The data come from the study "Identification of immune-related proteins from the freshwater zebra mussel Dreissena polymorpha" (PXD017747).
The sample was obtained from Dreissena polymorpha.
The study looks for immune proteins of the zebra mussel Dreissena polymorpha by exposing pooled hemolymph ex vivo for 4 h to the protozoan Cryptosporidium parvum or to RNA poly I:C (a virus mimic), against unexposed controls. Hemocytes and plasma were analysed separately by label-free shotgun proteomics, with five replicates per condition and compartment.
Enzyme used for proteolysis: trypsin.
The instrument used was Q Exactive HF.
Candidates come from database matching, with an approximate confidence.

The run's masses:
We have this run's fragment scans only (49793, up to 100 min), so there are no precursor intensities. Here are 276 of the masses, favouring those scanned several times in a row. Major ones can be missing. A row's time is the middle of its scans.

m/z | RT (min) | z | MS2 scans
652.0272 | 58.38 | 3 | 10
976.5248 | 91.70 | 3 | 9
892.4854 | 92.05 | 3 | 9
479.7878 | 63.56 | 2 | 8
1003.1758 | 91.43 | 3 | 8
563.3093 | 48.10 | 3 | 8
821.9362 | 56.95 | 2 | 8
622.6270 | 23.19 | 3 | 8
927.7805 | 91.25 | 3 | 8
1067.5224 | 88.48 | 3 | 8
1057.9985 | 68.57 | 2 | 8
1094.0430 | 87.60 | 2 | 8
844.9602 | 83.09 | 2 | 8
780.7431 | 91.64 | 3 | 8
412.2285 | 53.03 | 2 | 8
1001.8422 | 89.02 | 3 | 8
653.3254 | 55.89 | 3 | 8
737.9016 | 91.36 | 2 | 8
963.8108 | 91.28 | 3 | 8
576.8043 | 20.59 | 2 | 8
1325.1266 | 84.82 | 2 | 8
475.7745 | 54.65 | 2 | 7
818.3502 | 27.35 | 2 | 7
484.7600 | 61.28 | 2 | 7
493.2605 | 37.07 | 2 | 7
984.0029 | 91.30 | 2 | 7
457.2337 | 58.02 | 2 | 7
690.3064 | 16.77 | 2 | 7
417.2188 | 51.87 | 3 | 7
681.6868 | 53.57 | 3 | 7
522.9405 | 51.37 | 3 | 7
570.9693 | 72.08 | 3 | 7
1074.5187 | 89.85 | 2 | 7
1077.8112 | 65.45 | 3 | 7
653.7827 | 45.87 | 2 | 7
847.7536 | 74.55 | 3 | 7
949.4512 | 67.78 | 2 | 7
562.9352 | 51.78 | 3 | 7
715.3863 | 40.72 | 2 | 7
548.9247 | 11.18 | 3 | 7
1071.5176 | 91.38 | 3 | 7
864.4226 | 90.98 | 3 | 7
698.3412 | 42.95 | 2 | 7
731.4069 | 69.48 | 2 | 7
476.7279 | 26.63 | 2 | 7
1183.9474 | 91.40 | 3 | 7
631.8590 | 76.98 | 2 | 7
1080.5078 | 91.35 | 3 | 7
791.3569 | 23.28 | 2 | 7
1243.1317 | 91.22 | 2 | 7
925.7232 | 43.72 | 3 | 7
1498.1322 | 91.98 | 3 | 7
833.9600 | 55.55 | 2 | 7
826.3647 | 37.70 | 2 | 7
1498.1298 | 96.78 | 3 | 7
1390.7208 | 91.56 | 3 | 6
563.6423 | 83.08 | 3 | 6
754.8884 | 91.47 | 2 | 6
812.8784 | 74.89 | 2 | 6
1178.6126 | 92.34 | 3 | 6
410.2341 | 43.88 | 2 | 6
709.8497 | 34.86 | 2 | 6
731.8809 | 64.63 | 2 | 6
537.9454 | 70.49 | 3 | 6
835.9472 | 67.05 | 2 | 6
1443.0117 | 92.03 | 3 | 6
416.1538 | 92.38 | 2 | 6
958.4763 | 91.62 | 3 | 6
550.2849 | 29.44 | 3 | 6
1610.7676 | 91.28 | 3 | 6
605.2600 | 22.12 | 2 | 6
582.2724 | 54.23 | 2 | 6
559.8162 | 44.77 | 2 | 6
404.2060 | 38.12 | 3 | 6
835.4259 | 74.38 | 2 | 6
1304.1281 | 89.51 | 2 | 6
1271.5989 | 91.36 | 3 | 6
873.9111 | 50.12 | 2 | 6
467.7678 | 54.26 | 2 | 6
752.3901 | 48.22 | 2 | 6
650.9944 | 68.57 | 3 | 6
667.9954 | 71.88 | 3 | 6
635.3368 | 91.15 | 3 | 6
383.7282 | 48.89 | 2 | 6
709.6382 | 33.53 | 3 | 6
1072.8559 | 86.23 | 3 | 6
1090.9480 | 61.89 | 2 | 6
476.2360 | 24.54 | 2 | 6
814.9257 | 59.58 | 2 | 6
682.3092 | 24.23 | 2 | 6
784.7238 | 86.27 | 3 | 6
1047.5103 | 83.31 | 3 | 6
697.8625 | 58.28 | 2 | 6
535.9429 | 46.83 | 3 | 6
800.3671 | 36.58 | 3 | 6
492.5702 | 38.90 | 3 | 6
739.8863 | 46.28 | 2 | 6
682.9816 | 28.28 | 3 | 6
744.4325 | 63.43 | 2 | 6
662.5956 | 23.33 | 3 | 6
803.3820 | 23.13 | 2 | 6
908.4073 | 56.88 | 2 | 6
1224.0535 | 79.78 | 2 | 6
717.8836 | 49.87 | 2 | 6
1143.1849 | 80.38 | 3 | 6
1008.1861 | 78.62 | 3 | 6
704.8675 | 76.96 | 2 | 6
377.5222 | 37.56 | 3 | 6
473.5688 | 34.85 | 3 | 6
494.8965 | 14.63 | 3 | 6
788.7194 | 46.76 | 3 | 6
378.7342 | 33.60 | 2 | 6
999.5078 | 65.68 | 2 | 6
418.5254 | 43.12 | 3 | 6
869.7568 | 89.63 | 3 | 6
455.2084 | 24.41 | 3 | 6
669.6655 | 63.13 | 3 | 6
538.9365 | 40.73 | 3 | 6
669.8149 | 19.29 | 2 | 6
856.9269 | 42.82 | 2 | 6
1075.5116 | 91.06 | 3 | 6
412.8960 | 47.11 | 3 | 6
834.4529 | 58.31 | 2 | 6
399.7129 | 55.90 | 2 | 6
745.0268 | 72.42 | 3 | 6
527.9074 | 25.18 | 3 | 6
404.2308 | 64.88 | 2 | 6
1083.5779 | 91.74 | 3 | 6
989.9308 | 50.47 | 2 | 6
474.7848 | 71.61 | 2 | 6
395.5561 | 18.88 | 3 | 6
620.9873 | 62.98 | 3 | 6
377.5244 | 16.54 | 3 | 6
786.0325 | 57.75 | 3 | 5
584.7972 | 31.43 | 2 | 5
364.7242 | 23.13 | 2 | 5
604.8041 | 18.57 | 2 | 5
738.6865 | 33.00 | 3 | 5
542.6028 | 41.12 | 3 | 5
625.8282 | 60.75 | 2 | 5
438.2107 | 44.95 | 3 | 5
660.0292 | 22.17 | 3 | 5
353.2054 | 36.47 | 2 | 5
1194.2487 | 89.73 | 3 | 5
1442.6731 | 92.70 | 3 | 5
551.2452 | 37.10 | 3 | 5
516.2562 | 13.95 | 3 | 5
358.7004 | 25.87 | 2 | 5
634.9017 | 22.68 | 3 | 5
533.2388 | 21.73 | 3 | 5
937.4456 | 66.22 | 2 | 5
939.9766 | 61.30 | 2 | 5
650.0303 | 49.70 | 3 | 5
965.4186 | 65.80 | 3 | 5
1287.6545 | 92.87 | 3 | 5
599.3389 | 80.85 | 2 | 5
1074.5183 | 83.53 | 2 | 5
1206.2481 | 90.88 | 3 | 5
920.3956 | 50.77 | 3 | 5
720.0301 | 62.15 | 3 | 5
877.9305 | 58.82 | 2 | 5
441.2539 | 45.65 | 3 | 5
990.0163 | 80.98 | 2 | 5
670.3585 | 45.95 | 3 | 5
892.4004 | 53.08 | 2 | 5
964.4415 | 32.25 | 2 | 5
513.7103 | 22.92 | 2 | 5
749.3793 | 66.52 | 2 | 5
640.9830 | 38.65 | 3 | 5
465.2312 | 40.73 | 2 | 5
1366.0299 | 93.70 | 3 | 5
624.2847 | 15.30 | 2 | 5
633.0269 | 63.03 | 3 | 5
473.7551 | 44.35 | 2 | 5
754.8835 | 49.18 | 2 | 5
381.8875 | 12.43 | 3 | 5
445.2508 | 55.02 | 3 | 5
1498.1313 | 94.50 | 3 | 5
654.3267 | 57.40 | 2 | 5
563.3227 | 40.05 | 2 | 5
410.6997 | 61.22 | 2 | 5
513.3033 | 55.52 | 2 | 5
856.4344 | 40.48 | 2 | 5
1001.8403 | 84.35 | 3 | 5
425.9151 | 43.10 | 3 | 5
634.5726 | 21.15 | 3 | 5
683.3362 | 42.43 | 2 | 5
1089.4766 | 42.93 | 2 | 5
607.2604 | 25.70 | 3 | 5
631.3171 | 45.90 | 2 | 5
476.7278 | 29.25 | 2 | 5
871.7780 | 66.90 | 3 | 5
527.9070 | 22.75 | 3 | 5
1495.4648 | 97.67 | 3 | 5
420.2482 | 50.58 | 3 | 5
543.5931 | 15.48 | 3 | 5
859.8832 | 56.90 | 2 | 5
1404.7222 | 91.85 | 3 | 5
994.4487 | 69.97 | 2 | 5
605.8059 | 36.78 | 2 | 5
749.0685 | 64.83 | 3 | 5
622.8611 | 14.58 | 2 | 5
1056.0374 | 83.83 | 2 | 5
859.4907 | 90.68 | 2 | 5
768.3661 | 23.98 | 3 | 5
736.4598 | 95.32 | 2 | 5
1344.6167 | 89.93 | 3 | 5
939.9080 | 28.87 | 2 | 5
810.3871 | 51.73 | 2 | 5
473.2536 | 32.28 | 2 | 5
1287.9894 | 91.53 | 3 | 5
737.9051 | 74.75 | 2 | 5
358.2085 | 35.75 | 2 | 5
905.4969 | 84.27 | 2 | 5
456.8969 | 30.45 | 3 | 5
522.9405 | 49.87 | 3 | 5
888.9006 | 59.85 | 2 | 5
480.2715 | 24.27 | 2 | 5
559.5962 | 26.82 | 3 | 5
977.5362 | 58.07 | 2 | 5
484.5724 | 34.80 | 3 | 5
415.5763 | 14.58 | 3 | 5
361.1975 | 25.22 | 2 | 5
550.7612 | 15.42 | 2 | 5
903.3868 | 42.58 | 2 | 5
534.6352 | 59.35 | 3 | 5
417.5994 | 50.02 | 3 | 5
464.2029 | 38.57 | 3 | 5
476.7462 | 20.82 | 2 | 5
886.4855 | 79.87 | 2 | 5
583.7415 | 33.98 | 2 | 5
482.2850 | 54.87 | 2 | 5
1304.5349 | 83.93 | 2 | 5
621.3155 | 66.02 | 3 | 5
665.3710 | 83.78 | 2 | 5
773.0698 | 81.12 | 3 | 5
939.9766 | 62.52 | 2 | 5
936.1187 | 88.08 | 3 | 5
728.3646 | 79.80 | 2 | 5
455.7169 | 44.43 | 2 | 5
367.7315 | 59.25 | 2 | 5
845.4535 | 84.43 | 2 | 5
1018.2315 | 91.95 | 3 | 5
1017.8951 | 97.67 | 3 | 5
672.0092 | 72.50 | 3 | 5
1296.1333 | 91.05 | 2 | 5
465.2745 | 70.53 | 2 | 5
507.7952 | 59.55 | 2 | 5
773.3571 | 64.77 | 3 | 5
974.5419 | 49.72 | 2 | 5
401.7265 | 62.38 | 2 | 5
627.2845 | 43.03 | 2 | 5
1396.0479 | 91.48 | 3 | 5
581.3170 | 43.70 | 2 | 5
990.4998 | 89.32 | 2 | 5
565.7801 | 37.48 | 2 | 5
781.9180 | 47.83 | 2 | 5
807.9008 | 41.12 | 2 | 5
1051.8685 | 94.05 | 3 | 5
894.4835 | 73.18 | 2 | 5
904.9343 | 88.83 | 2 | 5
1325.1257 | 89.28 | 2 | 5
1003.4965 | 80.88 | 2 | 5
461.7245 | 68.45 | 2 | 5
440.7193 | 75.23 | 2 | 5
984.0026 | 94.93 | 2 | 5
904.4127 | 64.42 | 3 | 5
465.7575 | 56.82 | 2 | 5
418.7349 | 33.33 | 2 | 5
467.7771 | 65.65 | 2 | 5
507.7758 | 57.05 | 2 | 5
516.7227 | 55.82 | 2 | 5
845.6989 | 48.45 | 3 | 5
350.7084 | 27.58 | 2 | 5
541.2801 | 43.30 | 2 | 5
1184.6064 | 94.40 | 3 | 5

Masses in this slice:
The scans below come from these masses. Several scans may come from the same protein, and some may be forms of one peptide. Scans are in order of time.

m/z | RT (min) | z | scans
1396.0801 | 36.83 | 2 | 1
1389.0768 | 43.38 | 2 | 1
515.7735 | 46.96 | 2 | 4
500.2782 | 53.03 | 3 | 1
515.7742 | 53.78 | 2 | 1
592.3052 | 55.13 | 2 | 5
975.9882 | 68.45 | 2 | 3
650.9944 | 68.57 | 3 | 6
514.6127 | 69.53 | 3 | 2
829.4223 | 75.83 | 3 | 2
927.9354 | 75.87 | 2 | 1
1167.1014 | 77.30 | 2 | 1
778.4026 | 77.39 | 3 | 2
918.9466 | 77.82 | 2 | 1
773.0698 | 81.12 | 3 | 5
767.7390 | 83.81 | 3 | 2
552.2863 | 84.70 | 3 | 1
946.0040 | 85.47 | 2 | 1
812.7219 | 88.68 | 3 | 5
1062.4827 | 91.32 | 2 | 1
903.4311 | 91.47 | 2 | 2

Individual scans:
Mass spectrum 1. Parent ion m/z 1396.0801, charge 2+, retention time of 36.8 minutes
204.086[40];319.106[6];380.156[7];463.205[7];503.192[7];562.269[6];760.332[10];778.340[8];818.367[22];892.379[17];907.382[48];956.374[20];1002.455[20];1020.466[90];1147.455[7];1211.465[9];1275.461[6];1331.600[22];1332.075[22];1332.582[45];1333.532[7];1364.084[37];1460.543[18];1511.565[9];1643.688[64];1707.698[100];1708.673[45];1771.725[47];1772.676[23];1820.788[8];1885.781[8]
Annotated peaks: {"y3 +QC(+57.02)R": 463.205, "y4 +V": 562.269, "y7 +C(+57.02)SM(+15.99)": 956.374, "y10 +GM(+15.99)D": 1275.461, "y12 +NA": 1460.543, "b7": 778.340, "b8 +E": 907.382, "b9 +I": 1020.466, "b12 +PVD": 1331.600, "y7-CH4SO": 892.379, "y10-CH4SO": 1211.465, "y13-CH4SO": 1511.565, "y15-CH4SO": 1707.698, "b5-H2O": 503.192, "b7-H2O": 760.332, "b9-H2O": 1002.455, "p-CH4SO^2": 1364.084, "internal TC(+57.02)G": 319.106}
Proposed peptides: {"TTC(+57.02)GTKEEIPVDNAGM(+15.99)DC(+57.02)SM(+15.99)VQC(+57.02)R": "90%"}
Source protein: Alpha-2-macroglobulin (DPMN_107739, A0A9D4K7I7)

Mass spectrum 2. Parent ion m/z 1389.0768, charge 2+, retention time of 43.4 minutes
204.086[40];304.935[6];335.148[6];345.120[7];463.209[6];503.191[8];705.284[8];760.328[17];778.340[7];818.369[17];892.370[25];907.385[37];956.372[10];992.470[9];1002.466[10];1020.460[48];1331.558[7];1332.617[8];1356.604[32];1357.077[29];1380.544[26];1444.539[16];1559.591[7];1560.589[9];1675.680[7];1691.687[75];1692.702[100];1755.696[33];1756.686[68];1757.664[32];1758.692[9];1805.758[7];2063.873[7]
Annotated peaks: {"y2 +C(+57.02)R": 335.148, "y3 +Q": 463.209, "y7": 956.372, "y12": 1444.539, "y13 +D": 1559.591, "y15 +PV": 1755.696, "b7": 778.340, "b8 +E": 907.385, "b9 +I": 1020.460, "y7-CH4SO": 892.370, "y12-CH4SO": 1380.544, "y15-CH4SO": 1691.687, "b3-H2O": 345.120, "b5-H2O": 503.191, "b7-H2O": 760.328, "b9-H2O": 1002.466, "a9": 992.470, "y13+i": 1560.589, "y15-CH4SO+i": 1692.702, "y15+i": 1756.686}
Proposed peptides: {"TTC(+57.02)GTKEEIPVDNAGMDC(+57.02)SM(+15.99)VQC(+57.02)R via the M+2 peak": "80%", "TTC(+57.02)GTKEEIPVDNAGM(+15.99)DC(+57.02)SMVQC(+57.02)R via the M+2 peak": "10%"}
The doubt is over which residue is modified.
Source protein: Alpha-2-macroglobulin (DPMN_107739, A0A9D4K7I7)

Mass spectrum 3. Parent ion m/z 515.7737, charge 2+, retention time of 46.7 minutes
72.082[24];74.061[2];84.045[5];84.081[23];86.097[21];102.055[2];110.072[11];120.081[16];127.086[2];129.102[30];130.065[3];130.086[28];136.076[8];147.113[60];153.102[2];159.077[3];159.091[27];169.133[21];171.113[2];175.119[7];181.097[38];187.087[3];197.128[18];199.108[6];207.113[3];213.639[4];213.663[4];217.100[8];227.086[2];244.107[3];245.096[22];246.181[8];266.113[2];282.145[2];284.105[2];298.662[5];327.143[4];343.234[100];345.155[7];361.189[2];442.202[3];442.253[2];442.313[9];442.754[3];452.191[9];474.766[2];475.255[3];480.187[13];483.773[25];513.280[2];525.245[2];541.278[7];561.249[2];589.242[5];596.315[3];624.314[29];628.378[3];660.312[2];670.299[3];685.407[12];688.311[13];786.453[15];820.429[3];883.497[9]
Annotated peaks: {"y1 +K": 147.113, "y2 +V": 246.181, "y3 +P": 343.234, "y5 +WV": 628.378, "y6 +G": 685.407, "y7 +T": 786.453, "y8 +P": 883.497, "y8^2": 442.253, "b2 +M(+15.99)P": 245.096, "b5 +TGW": 589.242, "b6 +V": 688.311, "y1-H2O": 129.102, "y1-NH3": 130.086, "b2-CH4SO": 181.097, "b2-H2O": 227.086, "b3-CH4SO": 282.145, "b5-CH4SO": 525.245, "b6-CH4SO": 624.314, "b6-H2O": 670.299, "b8-CH4SO": 820.429, "a2": 217.100, "a5": 561.249, "a6": 660.312, "p-CH4SO^2": 483.773, "internal TG": 159.077, "internal VP-CO": 169.133, "internal PT-CO": 171.113, "internal VP": 197.128, "internal PT": 199.108, "internal GW": 244.107, "internal TGW-H2O": 327.143, "internal TGW": 345.155, "internal PTGWV": 541.278, "immonium V": 72.082, "immonium T": 74.061, "immonium K-NH3": 84.081, "immonium W": 159.091}
Proposed peptides: {"M(+15.99)PTGWVPVK": "99%"}
Source protein: Alpha-2-macroglobulin (DPMN_107739, A0A9D4K7I7)

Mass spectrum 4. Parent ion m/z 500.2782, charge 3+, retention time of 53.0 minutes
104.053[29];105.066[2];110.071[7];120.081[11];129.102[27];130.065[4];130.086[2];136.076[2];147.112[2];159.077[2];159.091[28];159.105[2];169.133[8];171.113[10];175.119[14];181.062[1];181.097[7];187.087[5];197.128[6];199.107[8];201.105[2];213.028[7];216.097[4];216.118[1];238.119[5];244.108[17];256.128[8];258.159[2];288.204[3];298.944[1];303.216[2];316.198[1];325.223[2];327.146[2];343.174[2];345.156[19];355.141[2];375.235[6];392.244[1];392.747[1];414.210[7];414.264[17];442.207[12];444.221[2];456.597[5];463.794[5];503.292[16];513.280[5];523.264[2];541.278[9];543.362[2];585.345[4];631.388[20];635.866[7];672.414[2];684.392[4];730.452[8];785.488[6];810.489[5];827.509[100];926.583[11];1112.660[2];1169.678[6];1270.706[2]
Annotated peaks: {"y1 +R": 175.119, "y2 +L": 288.204, "y3 +S": 375.235, "y4 +Q": 503.292, "y5 +K": 631.388, "y5^2": 316.198, "y6 +V": 730.452, "y7 +P": 827.509, "y7^2": 414.264, "y8 +V": 926.583, "y8^2": 463.794, "y9 +W": 1112.660, "y10 +G": 1169.678, "y10^2": 585.345, "y11^2 +T": 635.866, "y12^2 +P": 684.392, "y12^3": 456.597, "y7-NH3": 810.489, "a2": 201.105, "internal TG": 159.077, "internal VP-CO": 169.133, "internal PT-CO": 171.113, "internal PT-H2O": 181.097, "internal VP": 197.128, "internal PT": 199.107, "internal QS": 216.097, "internal PTG-H2O": 238.119, "internal GW": 244.108, "internal PTG": 256.128, "internal PVK": 325.223, "internal TGW-H2O": 327.146, "internal GWV": 343.174, "internal TGW": 345.156, "internal PTGW": 442.207, "internal TGWV": 444.221, "internal PTGWV": 541.278, "immonium M": 104.053, "immonium W": 159.091}
Proposed peptides: {"MPTGWVPVKQSLR": "99%"}
Source protein: Alpha-2-macroglobulin (DPMN_107739, A0A9D4K7I7)

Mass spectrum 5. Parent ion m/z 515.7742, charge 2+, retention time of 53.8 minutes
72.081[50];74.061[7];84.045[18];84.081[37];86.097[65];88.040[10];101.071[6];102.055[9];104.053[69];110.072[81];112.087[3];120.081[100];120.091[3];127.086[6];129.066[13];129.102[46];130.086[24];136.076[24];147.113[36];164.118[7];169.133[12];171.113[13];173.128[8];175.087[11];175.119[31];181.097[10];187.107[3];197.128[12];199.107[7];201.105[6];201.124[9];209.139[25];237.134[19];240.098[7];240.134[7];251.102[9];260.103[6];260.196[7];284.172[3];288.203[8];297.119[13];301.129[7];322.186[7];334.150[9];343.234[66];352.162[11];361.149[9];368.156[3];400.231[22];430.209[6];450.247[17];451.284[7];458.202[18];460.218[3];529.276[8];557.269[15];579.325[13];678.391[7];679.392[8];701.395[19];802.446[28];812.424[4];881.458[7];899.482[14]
Annotated peaks: {"y1 +K": 147.113, "y3 +PV": 343.234, "y6 +GW(+15.99)V": 701.395, "y7 +T": 802.446, "y8 +P": 899.482, "y8^2": 450.247, "y1-H2O": 129.102, "y1-NH3": 130.086, "a2": 201.105, "internal TGW(+15.99)": 361.149, "internal PTGW(+15.99)": 458.202, "internal TGW(+15.99)V": 460.218, "internal PTGW(+15.99)V": 557.269, "immonium V": 72.081, "immonium T": 74.061, "immonium K-NH3": 84.081, "immonium M": 104.053}
Proposed peptides: {"MPTGW(+15.99)VPVK": "70%"}
Source protein: Alpha-2-macroglobulin (DPMN_107739, A0A9D4K7I7), if the peptide is right

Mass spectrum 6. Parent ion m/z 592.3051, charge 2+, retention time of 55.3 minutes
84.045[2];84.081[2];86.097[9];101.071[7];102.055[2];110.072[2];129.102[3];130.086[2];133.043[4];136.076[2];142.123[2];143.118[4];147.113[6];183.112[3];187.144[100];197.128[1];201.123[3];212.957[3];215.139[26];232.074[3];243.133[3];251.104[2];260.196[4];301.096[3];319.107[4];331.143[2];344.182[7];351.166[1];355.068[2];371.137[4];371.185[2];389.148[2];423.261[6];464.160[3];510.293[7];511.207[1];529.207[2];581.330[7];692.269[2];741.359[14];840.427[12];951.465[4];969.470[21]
Annotated peaks: {"y1 +K": 147.113, "y2 +L": 260.196, "y3 +Y": 423.261, "y4 +S": 510.293, "y5 +A": 581.330, "y6 +C(+57.02)": 741.359, "y6^2": 371.185, "y7 +V": 840.427, "y8 +E": 969.470, "b2 +TL": 215.139, "b3 +E": 344.182, "y1-H2O": 129.102, "y1-NH3": 130.086, "y8-H2O": 951.465, "b2-H2O": 197.128, "a2": 187.144, "internal C(+57.02)A": 232.074, "internal LE": 243.133, "internal SY": 251.104, "internal C(+57.02)AS-H2O": 301.096, "internal C(+57.02)AS": 319.107, "internal VC(+57.02)A": 331.143, "internal EVC(+57.02)-H2O": 371.137, "internal EVC(+57.02)": 389.148, "immonium E-H2O": 84.045, "immonium K-NH3": 84.081, "immonium L/I": 86.097, "immonium E": 102.055, "immonium C(cam)": 133.043, "immonium Y": 136.076}
Proposed peptides: {"TLEVC(+57.02)ASYLK": "99%"}
Source protein: Alpha-2-macroglobulin (DPMN_107739, A0A9D4K7I7)

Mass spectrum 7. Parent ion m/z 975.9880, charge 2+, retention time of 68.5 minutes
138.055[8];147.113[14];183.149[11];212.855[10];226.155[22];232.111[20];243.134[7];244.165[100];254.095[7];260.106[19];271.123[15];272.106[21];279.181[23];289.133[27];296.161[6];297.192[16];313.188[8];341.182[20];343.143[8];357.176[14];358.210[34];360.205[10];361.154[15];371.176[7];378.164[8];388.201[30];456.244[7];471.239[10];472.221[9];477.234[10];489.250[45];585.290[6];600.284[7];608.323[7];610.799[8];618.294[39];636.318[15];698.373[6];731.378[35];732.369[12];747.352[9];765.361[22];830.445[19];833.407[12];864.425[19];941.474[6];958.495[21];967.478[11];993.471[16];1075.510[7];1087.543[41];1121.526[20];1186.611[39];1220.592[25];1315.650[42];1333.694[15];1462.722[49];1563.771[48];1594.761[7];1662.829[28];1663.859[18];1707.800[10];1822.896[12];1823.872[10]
Annotated peaks: {"y1 +K": 147.113, "y2 +P": 244.165, "y3 +N": 358.210, "y5 +EM": 618.294, "y6 +I": 731.378, "y7 +V": 830.445, "y8 +Q": 958.495, "y9 +E": 1087.543, "y10 +V": 1186.611, "y11 +E": 1315.650, "y13 +TF": 1563.771, "y14 +V": 1662.829, "y15 +C(+57.02)": 1822.896, "b2 +KC(+57.02)": 289.133, "b3 +V": 388.201, "b4 +T": 489.250, "b5 +F": 636.318, "b6 +E": 765.361, "b7 +V": 864.425, "b8 +E": 993.471, "b9 +Q": 1121.526, "b10 +V": 1220.592, "b10^2": 610.799, "b11 +I": 1333.694, "b12 +E": 1462.722, "b14 +MN": 1707.800, "y2-H2O": 226.155, "y3-NH3": 341.182, "y5-H2O": 600.284, "y8-NH3": 941.474, "y10-NH3^2": 585.290, "b2-H2O": 271.123, "b2-NH3": 272.106, "b3-NH3": 371.176, "b4-H2O": 471.239, "b4-NH3": 472.221, "b6-H2O": 747.352, "a3": 360.205, "a5": 608.323, "p-NH3^2": 967.478, "internal C(+57.02)V-CO": 232.111, "internal IE": 243.134, "internal C(+57.02)V": 260.106, "internal MNP": 343.143, "internal VEQ": 357.176, "internal C(+57.02)VT": 361.154, "internal TFE": 378.164, "internal VEQV": 456.244, "internal VTFE": 477.234}
Proposed peptides: {"KC(+57.02)VTFEVEQVIEMNPK": "99%"}
Source protein: Alpha-2-macroglobulin (DPMN_107739, A0A9D4K7I7)

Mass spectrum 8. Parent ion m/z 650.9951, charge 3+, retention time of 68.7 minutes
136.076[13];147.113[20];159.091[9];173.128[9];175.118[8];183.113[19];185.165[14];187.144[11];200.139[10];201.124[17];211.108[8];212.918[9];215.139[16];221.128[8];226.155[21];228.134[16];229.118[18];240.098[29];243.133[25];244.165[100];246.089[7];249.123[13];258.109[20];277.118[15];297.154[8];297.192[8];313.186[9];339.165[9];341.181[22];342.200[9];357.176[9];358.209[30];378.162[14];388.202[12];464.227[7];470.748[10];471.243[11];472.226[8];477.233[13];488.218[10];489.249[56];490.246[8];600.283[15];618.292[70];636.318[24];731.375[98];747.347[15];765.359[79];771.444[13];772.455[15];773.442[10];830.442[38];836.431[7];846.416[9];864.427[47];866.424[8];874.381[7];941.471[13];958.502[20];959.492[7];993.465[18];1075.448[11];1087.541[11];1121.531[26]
The same neutral mass as scan 7, in a different charge state and at about the same time. Recurring here: scan 7's y1, y2, y3, y5, y6, y7, y8 and y9.
Annotated peaks: {"y1 +K": 147.113, "y2 +P": 244.165, "y3 +N": 358.209, "y5 +EM": 618.292, "y6 +I": 731.375, "y7 +V": 830.442, "y8 +Q": 958.502, "y9 +E": 1087.541, "b3 +KC(+57.02)V": 388.202, "b4 +T": 489.249, "b5 +F": 636.318, "b6 +E": 765.359, "b7 +V": 864.427, "b8 +E": 993.465, "b9 +Q": 1121.531, "y2-H2O": 226.155, "y3-NH3": 341.181, "y5-H2O": 600.283, "y8-NH3": 941.471, "y8-H2O^2": 470.748, "b4-H2O": 471.243, "b4-NH3": 472.226, "b6-H2O": 747.347, "b7-H2O": 846.416, "a7": 836.431, "internal VT-CO": 173.128, "internal VT-H2O": 183.113, "internal QV-CO": 200.139, "internal VT": 201.124, "internal EV-H2O": 211.108, "internal IE-CO": 215.139, "internal TF-CO": 221.128, "internal QV": 228.134, "internal EV": 229.118, "internal EQ-H2O": 240.098, "internal IE": 243.133, "internal MN": 246.089, "internal TF": 249.123, "internal EQ": 258.109, "internal FE": 277.118, "internal VEQ-H2O": 339.165, "internal VIE": 342.200, "internal VEQ": 357.176, "internal VTFE": 477.233, "internal IEMN": 488.218}
Proposed peptides: {"KC(+57.02)VTFEVEQVIEMNPK": "99%"}
Source protein: Alpha-2-macroglobulin (DPMN_107739, A0A9D4K7I7)

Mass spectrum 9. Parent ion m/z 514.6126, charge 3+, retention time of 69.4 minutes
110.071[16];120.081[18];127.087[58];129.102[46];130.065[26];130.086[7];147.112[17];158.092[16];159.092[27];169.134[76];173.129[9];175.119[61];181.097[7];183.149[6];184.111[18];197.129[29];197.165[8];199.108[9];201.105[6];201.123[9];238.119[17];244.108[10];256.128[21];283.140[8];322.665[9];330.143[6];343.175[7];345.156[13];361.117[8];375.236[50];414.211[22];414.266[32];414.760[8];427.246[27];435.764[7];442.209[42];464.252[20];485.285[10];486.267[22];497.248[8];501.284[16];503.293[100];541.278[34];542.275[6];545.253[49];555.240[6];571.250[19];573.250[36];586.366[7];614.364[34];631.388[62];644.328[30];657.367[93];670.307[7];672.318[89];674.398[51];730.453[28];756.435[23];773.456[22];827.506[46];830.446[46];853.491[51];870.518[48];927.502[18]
Compared with scan 4, the neutral mass is about 43.00 Da heavier. Shared peaks include that scan's y1, y3 and y4. Moved by the same mass, divided by the ion's charge: that scan's y5 to 674.398, y6 to 773.456, y7 to 870.518, y7^2 to 435.764, y11^2 to 657.367.
Annotated peaks: {"y1 +R": 175.119, "y3 +SL": 375.236, "y4 +Q": 503.293, "y5 +K(+43.01)": 674.398, "y6 +V": 773.456, "y7 +P": 870.518, "y7^2": 435.764, "y11^2": 657.367, "b3 +MPT": 330.143, "b5 +GW": 573.250, "b6 +V": 672.318, "y1-NH3": 158.092, "y4-H2O": 485.285, "y4-NH3": 486.267, "y6-NH3": 756.435, "y7-NH3": 853.491, "y7-NH3^2": 427.246, "b5-H2O": 555.240, "a2": 201.105, "a5": 545.253, "a6": 644.328, "internal VP-CO": 169.134, "internal SL-CO": 173.129, "internal PT-H2O": 181.097, "internal VP": 197.129, "internal PT": 199.108, "internal SL": 201.123, "internal PTG-H2O": 238.119, "internal GW": 244.108, "internal PTG": 256.128, "internal GWV": 343.175, "internal TGW": 345.156, "internal PTGW": 442.209, "internal PTGWV": 541.278, "immonium W": 159.092}
Proposed peptides: {"MPTGWVPVK(+43.01)QSLR": "90%"}
Source protein: Alpha-2-macroglobulin (DPMN_107739, A0A9D4K7I7)

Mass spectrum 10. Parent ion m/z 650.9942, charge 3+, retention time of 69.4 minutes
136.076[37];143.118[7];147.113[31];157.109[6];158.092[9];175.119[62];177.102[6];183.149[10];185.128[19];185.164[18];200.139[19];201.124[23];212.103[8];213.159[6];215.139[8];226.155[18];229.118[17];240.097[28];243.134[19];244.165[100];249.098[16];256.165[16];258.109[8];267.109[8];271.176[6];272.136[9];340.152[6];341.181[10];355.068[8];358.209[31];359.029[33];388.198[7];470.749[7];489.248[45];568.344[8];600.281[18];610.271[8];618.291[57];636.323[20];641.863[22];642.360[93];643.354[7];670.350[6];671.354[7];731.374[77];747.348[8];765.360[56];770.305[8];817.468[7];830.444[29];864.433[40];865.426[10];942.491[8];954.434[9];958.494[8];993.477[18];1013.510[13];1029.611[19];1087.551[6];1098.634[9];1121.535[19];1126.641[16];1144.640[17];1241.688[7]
The same neutral mass as scan 7, at another charge. Recurring here: that scan's y1, y2, y3, y5, y6, y7, y8 and y9.
Annotated peaks: {"y1 +K": 147.113, "y2 +P": 244.165, "y3 +N": 358.209, "y5 +EM": 618.291, "y6 +I": 731.374, "y7 +V": 830.444, "y8 +Q": 958.494, "y9 +E": 1087.551, "b3 +KC(+57.02)V": 388.198, "b4 +T": 489.248, "b5 +F": 636.323, "b6 +E": 765.360, "b7 +V": 864.433, "b8 +E": 993.477, "b9 +Q": 1121.535, "y2-H2O": 226.155, "y3-NH3": 341.181, "y5-H2O": 600.281, "y8-H2O^2": 470.749, "b6-H2O": 747.348, "internal VI-CO": 185.164, "internal VT": 201.124, "internal NP": 212.103, "internal VI": 213.159, "internal IE-CO": 215.139, "internal EV": 229.118, "internal EQ-H2O": 240.097, "internal IE": 243.134, "internal EQ": 258.109}
Proposed peptides: {"KC(+57.02)VTFEVEQVIEMNPK": "99%"}
Source protein: Alpha-2-macroglobulin (DPMN_107739, A0A9D4K7I7)

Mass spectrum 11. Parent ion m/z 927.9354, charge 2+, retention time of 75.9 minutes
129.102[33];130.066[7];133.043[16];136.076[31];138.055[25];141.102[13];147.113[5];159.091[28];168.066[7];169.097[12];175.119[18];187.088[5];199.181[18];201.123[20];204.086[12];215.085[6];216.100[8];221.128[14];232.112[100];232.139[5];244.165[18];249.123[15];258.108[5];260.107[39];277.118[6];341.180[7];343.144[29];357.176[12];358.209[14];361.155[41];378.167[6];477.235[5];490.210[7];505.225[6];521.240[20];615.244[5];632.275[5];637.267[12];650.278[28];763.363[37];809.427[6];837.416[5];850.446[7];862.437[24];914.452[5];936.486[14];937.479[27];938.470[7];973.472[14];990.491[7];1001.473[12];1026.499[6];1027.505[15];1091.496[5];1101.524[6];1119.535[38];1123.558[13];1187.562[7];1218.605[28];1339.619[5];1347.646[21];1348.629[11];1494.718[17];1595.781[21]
Against scan 10, the neutral mass is about 96.10 Da lighter. The peaks in common include scan 10's y1, y2 and y3.
Annotated peaks: {"y1 +K": 147.113, "y2 +P": 244.165, "y3 +N": 358.209, "y4 +M(+31.99)": 521.240, "y5 +E": 650.278, "y6 +I": 763.363, "y7 +V": 862.437, "y8 +Q": 990.491, "y9 +E": 1119.535, "y10 +V": 1218.605, "y11 +E": 1347.646, "y12 +F": 1494.718, "y13 +T": 1595.781, "b2 +C(+57.02)V": 260.107, "b3 +T": 361.155, "b5 +FE": 637.267, "y1-H2O": 129.102, "y3-NH3": 341.180, "y5-H2O": 632.275, "y8-NH3": 973.472, "y9-H2O": 1101.524, "b3-H2O": 343.144, "b4-H2O": 490.210, "a1": 133.043, "a2": 232.112, "internal VT": 201.123, "internal TF-CO": 221.128, "internal TF": 249.123, "internal EQ": 258.108, "internal FE": 277.118, "internal VEQ": 357.176, "internal TFE": 378.167, "internal VTFE": 477.235}
Proposed peptides: {"C(+57.02)VTFEVEQVIEM(+31.99)NPK": "90%"}
Source protein: Alpha-2-macroglobulin (DPMN_107739, A0A9D4K7I7)

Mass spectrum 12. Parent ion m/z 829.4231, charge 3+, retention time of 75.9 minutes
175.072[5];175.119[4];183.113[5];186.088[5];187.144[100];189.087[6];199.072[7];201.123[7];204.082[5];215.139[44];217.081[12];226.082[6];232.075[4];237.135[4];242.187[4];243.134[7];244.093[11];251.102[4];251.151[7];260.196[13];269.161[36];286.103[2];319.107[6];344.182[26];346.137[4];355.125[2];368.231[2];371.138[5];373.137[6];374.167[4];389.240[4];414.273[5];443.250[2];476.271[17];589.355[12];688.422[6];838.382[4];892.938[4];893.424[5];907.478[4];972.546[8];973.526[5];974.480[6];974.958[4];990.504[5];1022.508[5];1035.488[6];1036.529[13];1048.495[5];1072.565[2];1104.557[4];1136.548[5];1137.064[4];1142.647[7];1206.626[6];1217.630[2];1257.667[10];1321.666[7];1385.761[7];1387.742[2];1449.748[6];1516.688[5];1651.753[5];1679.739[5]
Relative to scan 6, the neutral mass is about 1302.65 Da heavier. Recurring here: scan 6's b2, b3 and y2. Shifted by that mass, divided by the ion's charge: scan 6's y1 to 1449.748 (y13 here), y6^2 to 1022.508 (y18^2 here).
Annotated peaks: {"y2 +IK": 260.196, "y3 +E": 389.240, "y4 +S": 476.271, "y5 +I": 589.355, "y6 +V": 688.422, "y9 +SNM(+15.99)": 1036.529, "y12 +DGI": 1321.666, "y13 +K": 1449.748, "y18^2": 1022.508, "b2 +TL": 215.139, "b3 +E": 344.182, "b4 +V": 443.250, "y2-H2O": 242.187, "y11-CH4SO": 1142.647, "y12-CH4SO": 1257.667, "y13-CH4SO": 1385.761, "y18-CH4SO^2": 990.504, "a2": 187.144, "internal IS-H2O": 183.113, "internal SE-CO": 189.087, "internal SE-H2O": 199.072, "internal IS": 201.123, "internal C(+57.02)A-CO": 204.082, "internal SE": 217.081, "internal C(+57.02)A": 232.075, "internal LE": 243.134, "internal SY": 251.102, "internal C(+57.02)AS": 319.107}
Proposed peptides: {"TLEVC(+57.02)ASYLKDGISNM(+15.99)VISEIK": "99%"}
Source protein: Alpha-2-macroglobulin (DPMN_107739, A0A9D4K7I7)

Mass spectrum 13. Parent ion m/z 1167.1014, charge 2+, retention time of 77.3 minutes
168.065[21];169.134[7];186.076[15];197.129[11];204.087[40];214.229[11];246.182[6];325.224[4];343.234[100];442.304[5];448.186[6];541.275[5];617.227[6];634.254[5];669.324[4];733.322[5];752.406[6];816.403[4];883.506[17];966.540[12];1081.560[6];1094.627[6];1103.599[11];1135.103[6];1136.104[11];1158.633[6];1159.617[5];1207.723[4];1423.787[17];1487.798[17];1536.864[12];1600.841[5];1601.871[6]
Against scan 3, the neutral mass is about 1302.66 Da heavier. Recurring here: scan 3's y2, y3 and y8.
Annotated peaks: {"y2 +VK": 246.182, "y3 +P": 343.234, "y4 +V": 442.304, "y8": 883.506, "y10 +KM(+15.99)": 1158.633, "y13 +SEI": 1487.798, "b6": 634.254, "b7 +V": 733.322, "y3-H2O": 325.224, "y9-CH4SO": 966.540, "y11-CH4SO": 1207.723, "b6-NH3": 617.227, "b7-CH4SO": 669.324, "p-CH4SO^2": 1135.103, "internal VP-CO": 169.134, "internal VP": 197.129, "internal SNM(+15.99)V": 448.186, "internal PTGWV": 541.275}
Proposed peptides: {"DGISNM(+15.99)VISEIKM(+15.99)PTGWVPVK": "90%"}
Source protein: Alpha-2-macroglobulin (DPMN_107739, A0A9D4K7I7)

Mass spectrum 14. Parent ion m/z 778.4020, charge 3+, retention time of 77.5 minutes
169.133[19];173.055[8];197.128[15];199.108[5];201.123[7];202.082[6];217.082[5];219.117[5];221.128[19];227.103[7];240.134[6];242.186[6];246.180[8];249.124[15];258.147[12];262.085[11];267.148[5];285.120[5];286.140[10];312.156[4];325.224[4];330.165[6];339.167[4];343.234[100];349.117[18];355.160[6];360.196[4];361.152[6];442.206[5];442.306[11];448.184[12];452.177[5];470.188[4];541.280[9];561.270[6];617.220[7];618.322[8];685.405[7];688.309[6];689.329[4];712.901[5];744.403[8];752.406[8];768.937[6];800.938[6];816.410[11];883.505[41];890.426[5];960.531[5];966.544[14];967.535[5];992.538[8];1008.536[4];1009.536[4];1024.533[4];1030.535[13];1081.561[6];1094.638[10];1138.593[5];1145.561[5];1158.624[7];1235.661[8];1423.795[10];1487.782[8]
Same neutral mass as scan 13, in a different charge state and at about the same time. Recurring here: scan 13's y2, y3, y4, y8, y10 and y13.
Annotated peaks: {"y2 +VK": 246.180, "y3 +P": 343.234, "y4 +V": 442.306, "y6 +GW": 685.405, "y8 +PT": 883.505, "y9 +M(+15.99)": 1030.535, "y10 +K": 1158.624, "y13 +SEI": 1487.782, "y13^2": 744.403, "y14^2 +I": 800.938, "y18^2": 1024.533, "b2 +DG": 173.055, "b3 +I": 286.140, "y3-H2O": 325.224, "y9-CH4SO": 966.544, "y10-CH4SO": 1094.638, "y13-CH4SO": 1423.795, "y14-CH4SO^2": 768.937, "b4-H2O": 355.160, "b5-NH3": 470.188, "b6-NH3": 617.220, "a3": 258.147, "internal VP-CO": 169.133, "internal VP": 197.128, "internal PT": 199.108, "internal IS": 201.123, "internal SN": 202.082, "internal SE": 217.082, "internal IK": 242.186, "internal NM(+15.99)": 262.085, "internal ISE-H2O": 312.156, "internal ISE": 330.165, "internal SNM(+15.99)": 349.117, "internal M(+15.99)VI": 360.196, "internal NM(+15.99)V": 361.152, "internal PTGW": 442.206, "internal SNM(+15.99)V": 448.184, "internal PTGWV": 541.280}
Proposed peptides: {"DGISNM(+15.99)VISEIKM(+15.99)PTGWVPVK": "99%"}
Source protein: Alpha-2-macroglobulin (DPMN_107739, A0A9D4K7I7)

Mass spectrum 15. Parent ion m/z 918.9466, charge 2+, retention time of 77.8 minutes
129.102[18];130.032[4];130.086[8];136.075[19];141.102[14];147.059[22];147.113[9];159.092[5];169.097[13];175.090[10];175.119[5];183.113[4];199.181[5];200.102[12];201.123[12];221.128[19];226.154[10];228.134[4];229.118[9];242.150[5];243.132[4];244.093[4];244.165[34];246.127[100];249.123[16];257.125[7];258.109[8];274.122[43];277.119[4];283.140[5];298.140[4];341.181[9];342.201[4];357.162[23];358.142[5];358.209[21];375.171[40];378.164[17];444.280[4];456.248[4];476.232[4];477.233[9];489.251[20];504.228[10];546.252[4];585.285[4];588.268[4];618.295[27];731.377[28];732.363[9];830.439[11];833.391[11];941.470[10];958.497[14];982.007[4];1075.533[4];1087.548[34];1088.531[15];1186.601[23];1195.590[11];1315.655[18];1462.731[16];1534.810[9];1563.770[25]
Relative to scan 11, the neutral mass is about 17.98 Da lighter. Recurring here: that scan's y1, y2 and y3.
Annotated peaks: {"y1 +K": 147.113, "y2 +P": 244.165, "y3 +N": 358.209, "y4 +M": 489.251, "y5 +E": 618.295, "y6 +I": 731.377, "y7 +V": 830.439, "y8 +Q": 958.497, "y9 +E": 1087.548, "y10 +V": 1186.601, "y11 +E": 1315.655, "y12 +F": 1462.731, "y13 +T": 1563.770, "b2 +C(+71.04)V": 274.122, "b3 +T": 375.171, "y1-H2O": 129.102, "y1-NH3": 130.086, "y2-H2O": 226.154, "y3-NH3": 341.181, "y8-NH3": 941.470, "b3-H2O": 357.162, "b4-H2O": 504.228, "a1": 147.059, "a2": 246.127, "internal VT-H2O": 183.113, "internal VT": 201.123, "internal TF-CO": 221.128, "internal QV": 228.134, "internal EV": 229.118, "internal IE": 243.132, "internal TF": 249.123, "internal EQ": 258.109, "internal FE": 277.119, "internal VIE": 342.201, "internal TFE": 378.164, "internal VEQV": 456.248, "internal VTFE": 477.233}
Proposed peptides: {"C(+71.04)VTFEVEQVIEMNPK": "70%"}
Source protein: Alpha-2-macroglobulin (DPMN_107739, A0A9D4K7I7), if the peptide is right

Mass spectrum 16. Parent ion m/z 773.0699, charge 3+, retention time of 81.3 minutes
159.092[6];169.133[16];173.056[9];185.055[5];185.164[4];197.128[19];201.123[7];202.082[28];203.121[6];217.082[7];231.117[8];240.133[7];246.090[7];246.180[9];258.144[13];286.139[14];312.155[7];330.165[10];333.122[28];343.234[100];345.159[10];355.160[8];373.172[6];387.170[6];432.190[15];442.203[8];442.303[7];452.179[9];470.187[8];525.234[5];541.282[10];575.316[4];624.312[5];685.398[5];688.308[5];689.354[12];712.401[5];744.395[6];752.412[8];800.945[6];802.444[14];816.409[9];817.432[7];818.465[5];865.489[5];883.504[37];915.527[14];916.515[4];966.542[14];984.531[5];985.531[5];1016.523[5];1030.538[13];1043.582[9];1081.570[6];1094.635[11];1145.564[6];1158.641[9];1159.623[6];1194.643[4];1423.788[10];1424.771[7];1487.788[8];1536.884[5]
Against scan 14, this peptide measures about 16.00 Da lighter. Recurring here: scan 14's y4, y6, y8, y9, y10, y13, y13^2 and y14^2. Shifted by that mass, divided by the ion's charge: scan 14's y18^2 to 1016.523.
Annotated peaks: {"y2 +VK": 246.180, "y3 +P": 343.234, "y4 +V": 442.303, "y6 +GW": 685.398, "y8 +PT": 883.504, "y9 +M(+15.99)": 1030.538, "y10 +K": 1158.641, "y13 +SEI": 1487.788, "y13^2": 744.395, "y14^2 +I": 800.945, "y18^2": 1016.523, "b2 +DG": 173.056, "b3 +I": 286.139, "b4 +S": 373.172, "y8-H2O": 865.489, "y9-CH4SO": 966.542, "y10-CH4SO": 1094.635, "y13-CH4SO": 1423.788, "y13-CH4SO^2": 712.401, "y14-CH4SO": 1536.884, "y18-CH4SO^2": 984.531, "b4-H2O": 355.160, "b5-NH3": 470.187, "a3": 258.144, "internal VP-CO": 169.133, "internal VP": 197.128, "internal IS": 201.123, "internal SN": 202.082, "internal MV-CO": 203.121, "internal SE": 217.082, "internal MV": 231.117, "internal NM": 246.090, "internal ISE-H2O": 312.155, "internal ISE": 330.165, "internal SNM": 333.122, "internal NMV": 345.159, "internal SNMV": 432.190, "immonium W": 159.092}
Proposed peptides: {"DGISNMVISEIKM(+15.99)PTGWVPVK": "99%"}
Source protein: Alpha-2-macroglobulin (DPMN_107739, A0A9D4K7I7)

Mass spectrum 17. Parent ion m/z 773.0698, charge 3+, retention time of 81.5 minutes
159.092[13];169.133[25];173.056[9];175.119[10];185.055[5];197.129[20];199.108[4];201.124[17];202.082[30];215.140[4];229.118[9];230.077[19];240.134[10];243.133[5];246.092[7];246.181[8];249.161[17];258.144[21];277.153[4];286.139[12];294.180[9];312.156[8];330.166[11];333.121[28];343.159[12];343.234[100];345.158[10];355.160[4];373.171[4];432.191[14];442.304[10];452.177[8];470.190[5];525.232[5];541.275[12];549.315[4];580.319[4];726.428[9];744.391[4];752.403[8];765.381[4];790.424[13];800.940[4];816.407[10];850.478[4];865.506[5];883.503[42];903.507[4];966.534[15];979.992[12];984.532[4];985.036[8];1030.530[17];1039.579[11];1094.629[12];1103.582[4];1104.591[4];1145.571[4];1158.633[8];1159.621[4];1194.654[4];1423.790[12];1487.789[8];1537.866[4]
Same precursor as scan 16 and at about the same time. Recurring here: that scan's y3, y4, y8, y9, y10, y13, y13^2 and y14^2.
Annotated peaks: {"y2 +VK": 246.181, "y3 +P": 343.234, "y4 +V": 442.304, "y8": 883.503, "y9 +M(+15.99)": 1030.530, "y10 +K": 1158.633, "y13 +SEI": 1487.789, "y13^2": 744.391, "y14^2 +I": 800.940, "y15^2 +V": 850.478, "b2 +DG": 173.056, "b3 +I": 286.139, "b4 +S": 373.171, "y9-CH4SO": 966.534, "y10-CH4SO": 1094.629, "y13-CH4SO": 1423.790, "b4-H2O": 355.160, "b5-NH3": 470.190, "a3": 258.144, "internal ISE-H2O": 312.156, "internal ISE": 330.166, "internal SNM": 333.121, "internal NMV": 345.158, "internal SNMV": 432.191, "internal PTGWV": 541.275, "immonium W": 159.092}
Proposed peptides: {"DGISNMVISEIKM(+15.99)PTGWVPVK": "99%"}
Source protein: Alpha-2-macroglobulin (DPMN_107739, A0A9D4K7I7)

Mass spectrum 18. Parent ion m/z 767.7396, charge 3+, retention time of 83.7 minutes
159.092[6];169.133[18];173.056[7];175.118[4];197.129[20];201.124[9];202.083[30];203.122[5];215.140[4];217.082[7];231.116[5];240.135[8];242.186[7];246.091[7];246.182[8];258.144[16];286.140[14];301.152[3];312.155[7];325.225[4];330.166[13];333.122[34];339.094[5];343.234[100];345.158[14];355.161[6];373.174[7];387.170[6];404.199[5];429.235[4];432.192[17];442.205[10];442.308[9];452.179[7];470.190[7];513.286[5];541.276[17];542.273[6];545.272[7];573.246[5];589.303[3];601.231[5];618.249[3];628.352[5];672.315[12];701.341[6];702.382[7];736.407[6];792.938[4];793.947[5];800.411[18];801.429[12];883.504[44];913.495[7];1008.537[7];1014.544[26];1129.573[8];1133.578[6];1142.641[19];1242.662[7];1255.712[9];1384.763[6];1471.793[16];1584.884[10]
Compared with scan 17, the neutral mass is about 15.99 Da lighter. The peaks in common include scan 17's b2, b3, b4, y2, y3, y4 and y8. Moved by the same mass, divided by the ion's charge: scan 17's y9 to 1014.544, y10 to 1142.641, y13 to 1471.793, y13^2 to 736.407, y14^2 to 792.938.
Annotated peaks: {"y2 +VK": 246.182, "y3 +P": 343.234, "y4 +V": 442.308, "y8": 883.504, "y9 +M": 1014.544, "y10 +K": 1142.641, "y11 +I": 1255.712, "y12 +E": 1384.763, "y13 +S": 1471.793, "y13^2": 736.407, "y14 +I": 1584.884, "y14^2": 792.938, "y18^2": 1008.537, "b2 +DG": 173.056, "b3 +I": 286.140, "b4 +S": 373.174, "b6 +NM": 618.249, "y3-H2O": 325.225, "b4-H2O": 355.161, "b5-NH3": 470.190, "b6-NH3": 601.231, "b13-NH3^2": 701.341, "a3": 258.144, "internal VP-CO": 169.133, "internal VP": 197.129, "internal IS": 201.124, "internal SN": 202.083, "internal MV-CO": 203.122, "internal SE": 217.082, "internal MV": 231.116, "internal IK": 242.186, "internal NM": 246.091, "internal ISE-H2O": 312.155, "internal ISE": 330.166, "internal SNM": 333.122, "internal NMV": 345.158, "internal MPTG": 387.170, "internal VISE": 429.235, "internal SNMV": 432.192, "internal PTGWV": 541.276, "immonium W": 159.092}
Proposed peptides: {"DGISNMVISEIKMPTGWVPVK": "99%"}
Source protein: Alpha-2-macroglobulin (DPMN_107739, A0A9D4K7I7)

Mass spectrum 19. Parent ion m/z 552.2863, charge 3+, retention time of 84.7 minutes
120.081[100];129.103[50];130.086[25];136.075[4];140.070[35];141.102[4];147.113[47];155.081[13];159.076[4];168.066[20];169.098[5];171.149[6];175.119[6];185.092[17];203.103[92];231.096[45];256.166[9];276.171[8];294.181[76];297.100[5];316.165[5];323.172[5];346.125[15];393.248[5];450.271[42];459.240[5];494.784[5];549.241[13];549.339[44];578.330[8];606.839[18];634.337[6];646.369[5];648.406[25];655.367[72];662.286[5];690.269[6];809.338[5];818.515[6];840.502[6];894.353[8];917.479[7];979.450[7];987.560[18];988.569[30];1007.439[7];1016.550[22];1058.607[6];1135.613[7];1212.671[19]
Annotated peaks: -
Proposed peptides: unassigned

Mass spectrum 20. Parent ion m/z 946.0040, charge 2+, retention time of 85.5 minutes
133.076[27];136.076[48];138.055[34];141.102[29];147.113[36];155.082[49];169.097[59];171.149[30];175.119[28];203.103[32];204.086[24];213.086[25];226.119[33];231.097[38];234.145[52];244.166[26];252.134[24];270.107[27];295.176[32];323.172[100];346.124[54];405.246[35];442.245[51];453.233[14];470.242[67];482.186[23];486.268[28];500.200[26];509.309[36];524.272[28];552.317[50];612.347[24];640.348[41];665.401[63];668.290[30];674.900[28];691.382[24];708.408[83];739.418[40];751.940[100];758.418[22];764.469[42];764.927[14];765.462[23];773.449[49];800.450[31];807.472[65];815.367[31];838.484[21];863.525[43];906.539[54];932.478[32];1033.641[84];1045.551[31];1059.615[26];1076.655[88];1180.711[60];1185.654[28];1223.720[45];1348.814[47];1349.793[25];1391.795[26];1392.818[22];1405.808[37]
Annotated peaks: {"y1 +K": 147.113, "y2 +S": 234.145, "y3 +K(+43.01)": 405.246, "y4 +F": 552.317, "y6 +GV": 708.408, "y7 +V": 807.472, "y8 +V": 906.539, "y10 +GL": 1076.655, "y11 +F": 1223.720, "y13 +PA": 1391.795, "y15^2 +PG": 773.449, "b2 +TE": 231.097, "b3 +D": 346.124, "b5 +PG": 500.200, "b7 +PA": 668.290, "b8 +F": 815.367, "y6-NH3": 691.382, "y10-NH3": 1059.615, "y15-NH3^2": 764.927, "b2-H2O": 213.086, "b5-H2O": 482.186, "a2": 203.103, "internal GPA": 226.119, "internal PGP": 252.134, "internal DPG": 270.107, "internal PGPA": 323.172, "internal PGPAF": 470.242}
Proposed peptides: {"TEDPGPAFGLVVGVFK(+43.01)SK": "90%"}
Source protein: Alpha-2-macroglobulin (DPMN_107739, A0A9D4K7I7)

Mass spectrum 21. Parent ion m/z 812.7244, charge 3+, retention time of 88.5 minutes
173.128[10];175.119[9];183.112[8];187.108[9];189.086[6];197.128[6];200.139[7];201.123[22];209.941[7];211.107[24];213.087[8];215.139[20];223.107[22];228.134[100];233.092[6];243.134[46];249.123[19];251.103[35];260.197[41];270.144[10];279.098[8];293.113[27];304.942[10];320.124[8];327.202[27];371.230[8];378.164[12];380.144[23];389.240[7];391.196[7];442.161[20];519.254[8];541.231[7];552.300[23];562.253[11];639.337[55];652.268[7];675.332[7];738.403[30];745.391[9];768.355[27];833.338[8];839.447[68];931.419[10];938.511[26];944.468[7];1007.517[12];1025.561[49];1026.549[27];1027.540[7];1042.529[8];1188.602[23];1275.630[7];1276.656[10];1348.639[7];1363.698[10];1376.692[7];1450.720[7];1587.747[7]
Annotated peaks: {"y2 +IK": 260.197, "y3 +E": 389.240, "y4 +Y": 552.300, "y5 +S": 639.337, "y6 +V": 738.403, "y7 +T": 839.447, "y8 +V": 938.511, "y9 +S": 1025.561, "y10 +Y": 1188.602, "y11 +S": 1275.630, "y12 +T": 1376.692, "b2 +VQ": 228.134, "b3 +V": 327.202, "b6 +YDY": 768.355, "b7 +Y": 931.419, "y3-H2O": 371.230, "b2-NH3": 211.107, "a2": 200.139, "internal VT-CO": 173.128, "internal VT-H2O": 183.112, "internal SV": 187.108, "internal TS": 189.086, "internal VT": 201.123, "internal EI-CO": 215.139, "internal SY-CO": 223.107, "internal SY-H2O": 233.092, "internal EI": 243.134, "internal SY": 251.103, "internal YD": 279.098, "internal YE": 293.113, "internal VYD": 378.164, "internal SYE": 380.144, "internal QVY": 391.196, "internal YDY": 442.161, "internal VYDY": 541.231}
Proposed peptides: {"VQVYDYYETSYSVTVSYEIK": "99%"}
Source protein: Alpha-2-macroglobulin (DPMN_107739, A0A9D4K7I7)

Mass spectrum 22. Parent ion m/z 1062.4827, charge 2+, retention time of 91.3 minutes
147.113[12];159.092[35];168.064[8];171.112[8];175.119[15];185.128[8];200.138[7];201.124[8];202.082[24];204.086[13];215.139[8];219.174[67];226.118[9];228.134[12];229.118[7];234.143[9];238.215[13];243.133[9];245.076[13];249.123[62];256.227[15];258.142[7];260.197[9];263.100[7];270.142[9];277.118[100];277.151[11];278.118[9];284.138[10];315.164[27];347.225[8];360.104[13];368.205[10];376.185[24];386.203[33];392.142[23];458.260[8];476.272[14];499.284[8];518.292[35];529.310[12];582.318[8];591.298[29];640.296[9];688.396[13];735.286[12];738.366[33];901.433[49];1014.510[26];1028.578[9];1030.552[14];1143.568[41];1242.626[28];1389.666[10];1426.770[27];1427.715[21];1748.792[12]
Annotated peaks: {"y1 +K": 147.113, "y2 +S": 234.143, "y3 +L": 347.225, "y4 +E": 476.272, "y5 +D": 591.298, "y6 +F": 738.366, "y7 +Y": 901.433, "y8 +L": 1014.510, "y9 +E": 1143.568, "y10 +V": 1242.626, "y14": 1748.792, "b2 +FE": 277.118, "b3 +V": 376.185, "b6 +DED": 735.286, "y4-H2O": 458.260, "a2": 249.123, "internal LS": 201.124, "internal EL-CO": 215.139, "internal EV": 229.118, "internal EL": 243.133, "internal DE": 245.076, "internal DF": 263.100, "internal DED": 360.104, "internal EDF": 392.142}
Proposed peptides: {"FEVDEDFVELYFDELSK": "90%"}
Source protein: Alpha-2-macroglobulin (DPMN_107739, A0A9D4K7I7)

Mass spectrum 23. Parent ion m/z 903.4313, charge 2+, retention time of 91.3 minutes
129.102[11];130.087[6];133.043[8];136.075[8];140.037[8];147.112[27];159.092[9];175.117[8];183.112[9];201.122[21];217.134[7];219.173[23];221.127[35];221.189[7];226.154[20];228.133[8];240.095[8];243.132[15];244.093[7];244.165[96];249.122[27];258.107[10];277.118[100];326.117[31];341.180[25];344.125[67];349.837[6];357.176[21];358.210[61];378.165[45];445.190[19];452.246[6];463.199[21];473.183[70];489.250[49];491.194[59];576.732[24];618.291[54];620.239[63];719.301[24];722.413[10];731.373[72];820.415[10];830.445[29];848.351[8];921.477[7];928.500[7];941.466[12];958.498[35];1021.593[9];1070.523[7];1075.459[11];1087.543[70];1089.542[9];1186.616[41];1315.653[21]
Against scan 11, this peptide measures about 49.01 Da lighter. The peaks in common include that scan's y1, y2 and y3.
Annotated peaks: {"y1 +K": 147.112, "y2 +P": 244.165, "y3 +N": 358.210, "y4 +M": 489.250, "y5 +E": 618.291, "y6 +I": 731.373, "y7 +V": 830.445, "y8 +Q": 958.498, "y9 +E": 1087.543, "y10 +V": 1186.616, "y11 +E": 1315.653, "b3 +C(+39.99)VT": 344.125, "b4 +F": 491.194, "b5 +E": 620.239, "b6 +V": 719.301, "b7 +E": 848.351, "b9 +QV": 1075.459, "y1-H2O": 129.102, "y1-NH3": 130.087, "y2-H2O": 226.154, "y3-NH3": 341.180, "y8-NH3": 941.466, "y9-NH3": 1070.523, "b3-H2O": 326.117, "b4-H2O": 473.183, "a4": 463.199, "internal VT-H2O": 183.112, "internal VT": 201.122, "internal TF-CO": 221.127, "internal QV": 228.133, "internal IE": 243.132, "internal TF": 249.122, "internal EQ": 258.107, "internal FE": 277.118, "internal VEQ": 357.176, "internal TFE": 378.165}
Proposed peptides: {"C(+39.99)VTFEVEQVIEMNPK": "70%"}
Source protein: Alpha-2-macroglobulin (DPMN_107739, A0A9D4K7I7), if the peptide is right

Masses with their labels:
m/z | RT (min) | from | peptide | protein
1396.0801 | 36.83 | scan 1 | TTC(+57.02)GTKEEIPVDNAGM(+15.99)DC(+57.02)SM(+15.99)VQC(+57.02)R | Alpha-2-macroglobulin (A0A9D4K7I7)
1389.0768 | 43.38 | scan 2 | TTC(+57.02)GTKEEIPVDNAGMDC(+57.02)SM(+15.99)VQC(+57.02)R via the M+2 peak (site uncertain) | Alpha-2-macroglobulin (A0A9D4K7I7)
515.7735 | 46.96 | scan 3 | M(+15.99)PTGWVPVK | Alpha-2-macroglobulin (A0A9D4K7I7)
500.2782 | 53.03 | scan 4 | MPTGWVPVKQSLR | Alpha-2-macroglobulin (A0A9D4K7I7)
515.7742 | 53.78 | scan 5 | MPTGW(+15.99)VPVK (uncertain) | Alpha-2-macroglobulin (A0A9D4K7I7), if the peptide is right
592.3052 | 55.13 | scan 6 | TLEVC(+57.02)ASYLK | Alpha-2-macroglobulin (A0A9D4K7I7)
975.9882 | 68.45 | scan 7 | KC(+57.02)VTFEVEQVIEMNPK | Alpha-2-macroglobulin (A0A9D4K7I7)
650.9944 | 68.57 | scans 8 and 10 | KC(+57.02)VTFEVEQVIEMNPK | Alpha-2-macroglobulin (A0A9D4K7I7)
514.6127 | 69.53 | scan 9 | MPTGWVPVK(+43.01)QSLR | Alpha-2-macroglobulin (A0A9D4K7I7)
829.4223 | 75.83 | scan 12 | TLEVC(+57.02)ASYLKDGISNM(+15.99)VISEIK | Alpha-2-macroglobulin (A0A9D4K7I7)
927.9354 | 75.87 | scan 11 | C(+57.02)VTFEVEQVIEM(+31.99)NPK | Alpha-2-macroglobulin (A0A9D4K7I7)
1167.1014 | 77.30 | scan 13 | DGISNM(+15.99)VISEIKM(+15.99)PTGWVPVK | Alpha-2-macroglobulin (A0A9D4K7I7)
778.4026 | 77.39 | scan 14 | DGISNM(+15.99)VISEIKM(+15.99)PTGWVPVK | Alpha-2-macroglobulin (A0A9D4K7I7)
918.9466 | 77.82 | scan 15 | C(+71.04)VTFEVEQVIEMNPK (uncertain) | Alpha-2-macroglobulin (A0A9D4K7I7), if the peptide is right
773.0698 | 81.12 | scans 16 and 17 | DGISNMVISEIKM(+15.99)PTGWVPVK | Alpha-2-macroglobulin (A0A9D4K7I7)
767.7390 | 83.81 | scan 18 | DGISNMVISEIKMPTGWVPVK | Alpha-2-macroglobulin (A0A9D4K7I7)
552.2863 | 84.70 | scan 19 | unknown | -
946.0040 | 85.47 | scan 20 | TEDPGPAFGLVVGVFK(+43.01)SK | Alpha-2-macroglobulin (A0A9D4K7I7)
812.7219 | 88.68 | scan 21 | VQVYDYYETSYSVTVSYEIK | Alpha-2-macroglobulin (A0A9D4K7I7)
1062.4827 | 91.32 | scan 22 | FEVDEDFVELYFDELSK | Alpha-2-macroglobulin (A0A9D4K7I7)
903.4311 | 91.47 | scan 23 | C(+39.99)VTFEVEQVIEMNPK (uncertain) | Alpha-2-macroglobulin (A0A9D4K7I7), if the peptide is right

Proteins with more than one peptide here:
- Scans 1, 2, 3, 4, 6, 7, 8, 9, 10, 11, 12, 13, 14, 16, 17, 18, 20, 21 and 22: 11 peptides of Alpha-2-macroglobulin (DPMN_107739, A0A9D4K7I7). These scans cover residues 1472-1489, 1499-1533, 1544-1560, 1563-1578 and 1582-1625 of its 1786 residues. Scans 5, 15 and 23 may belong here too.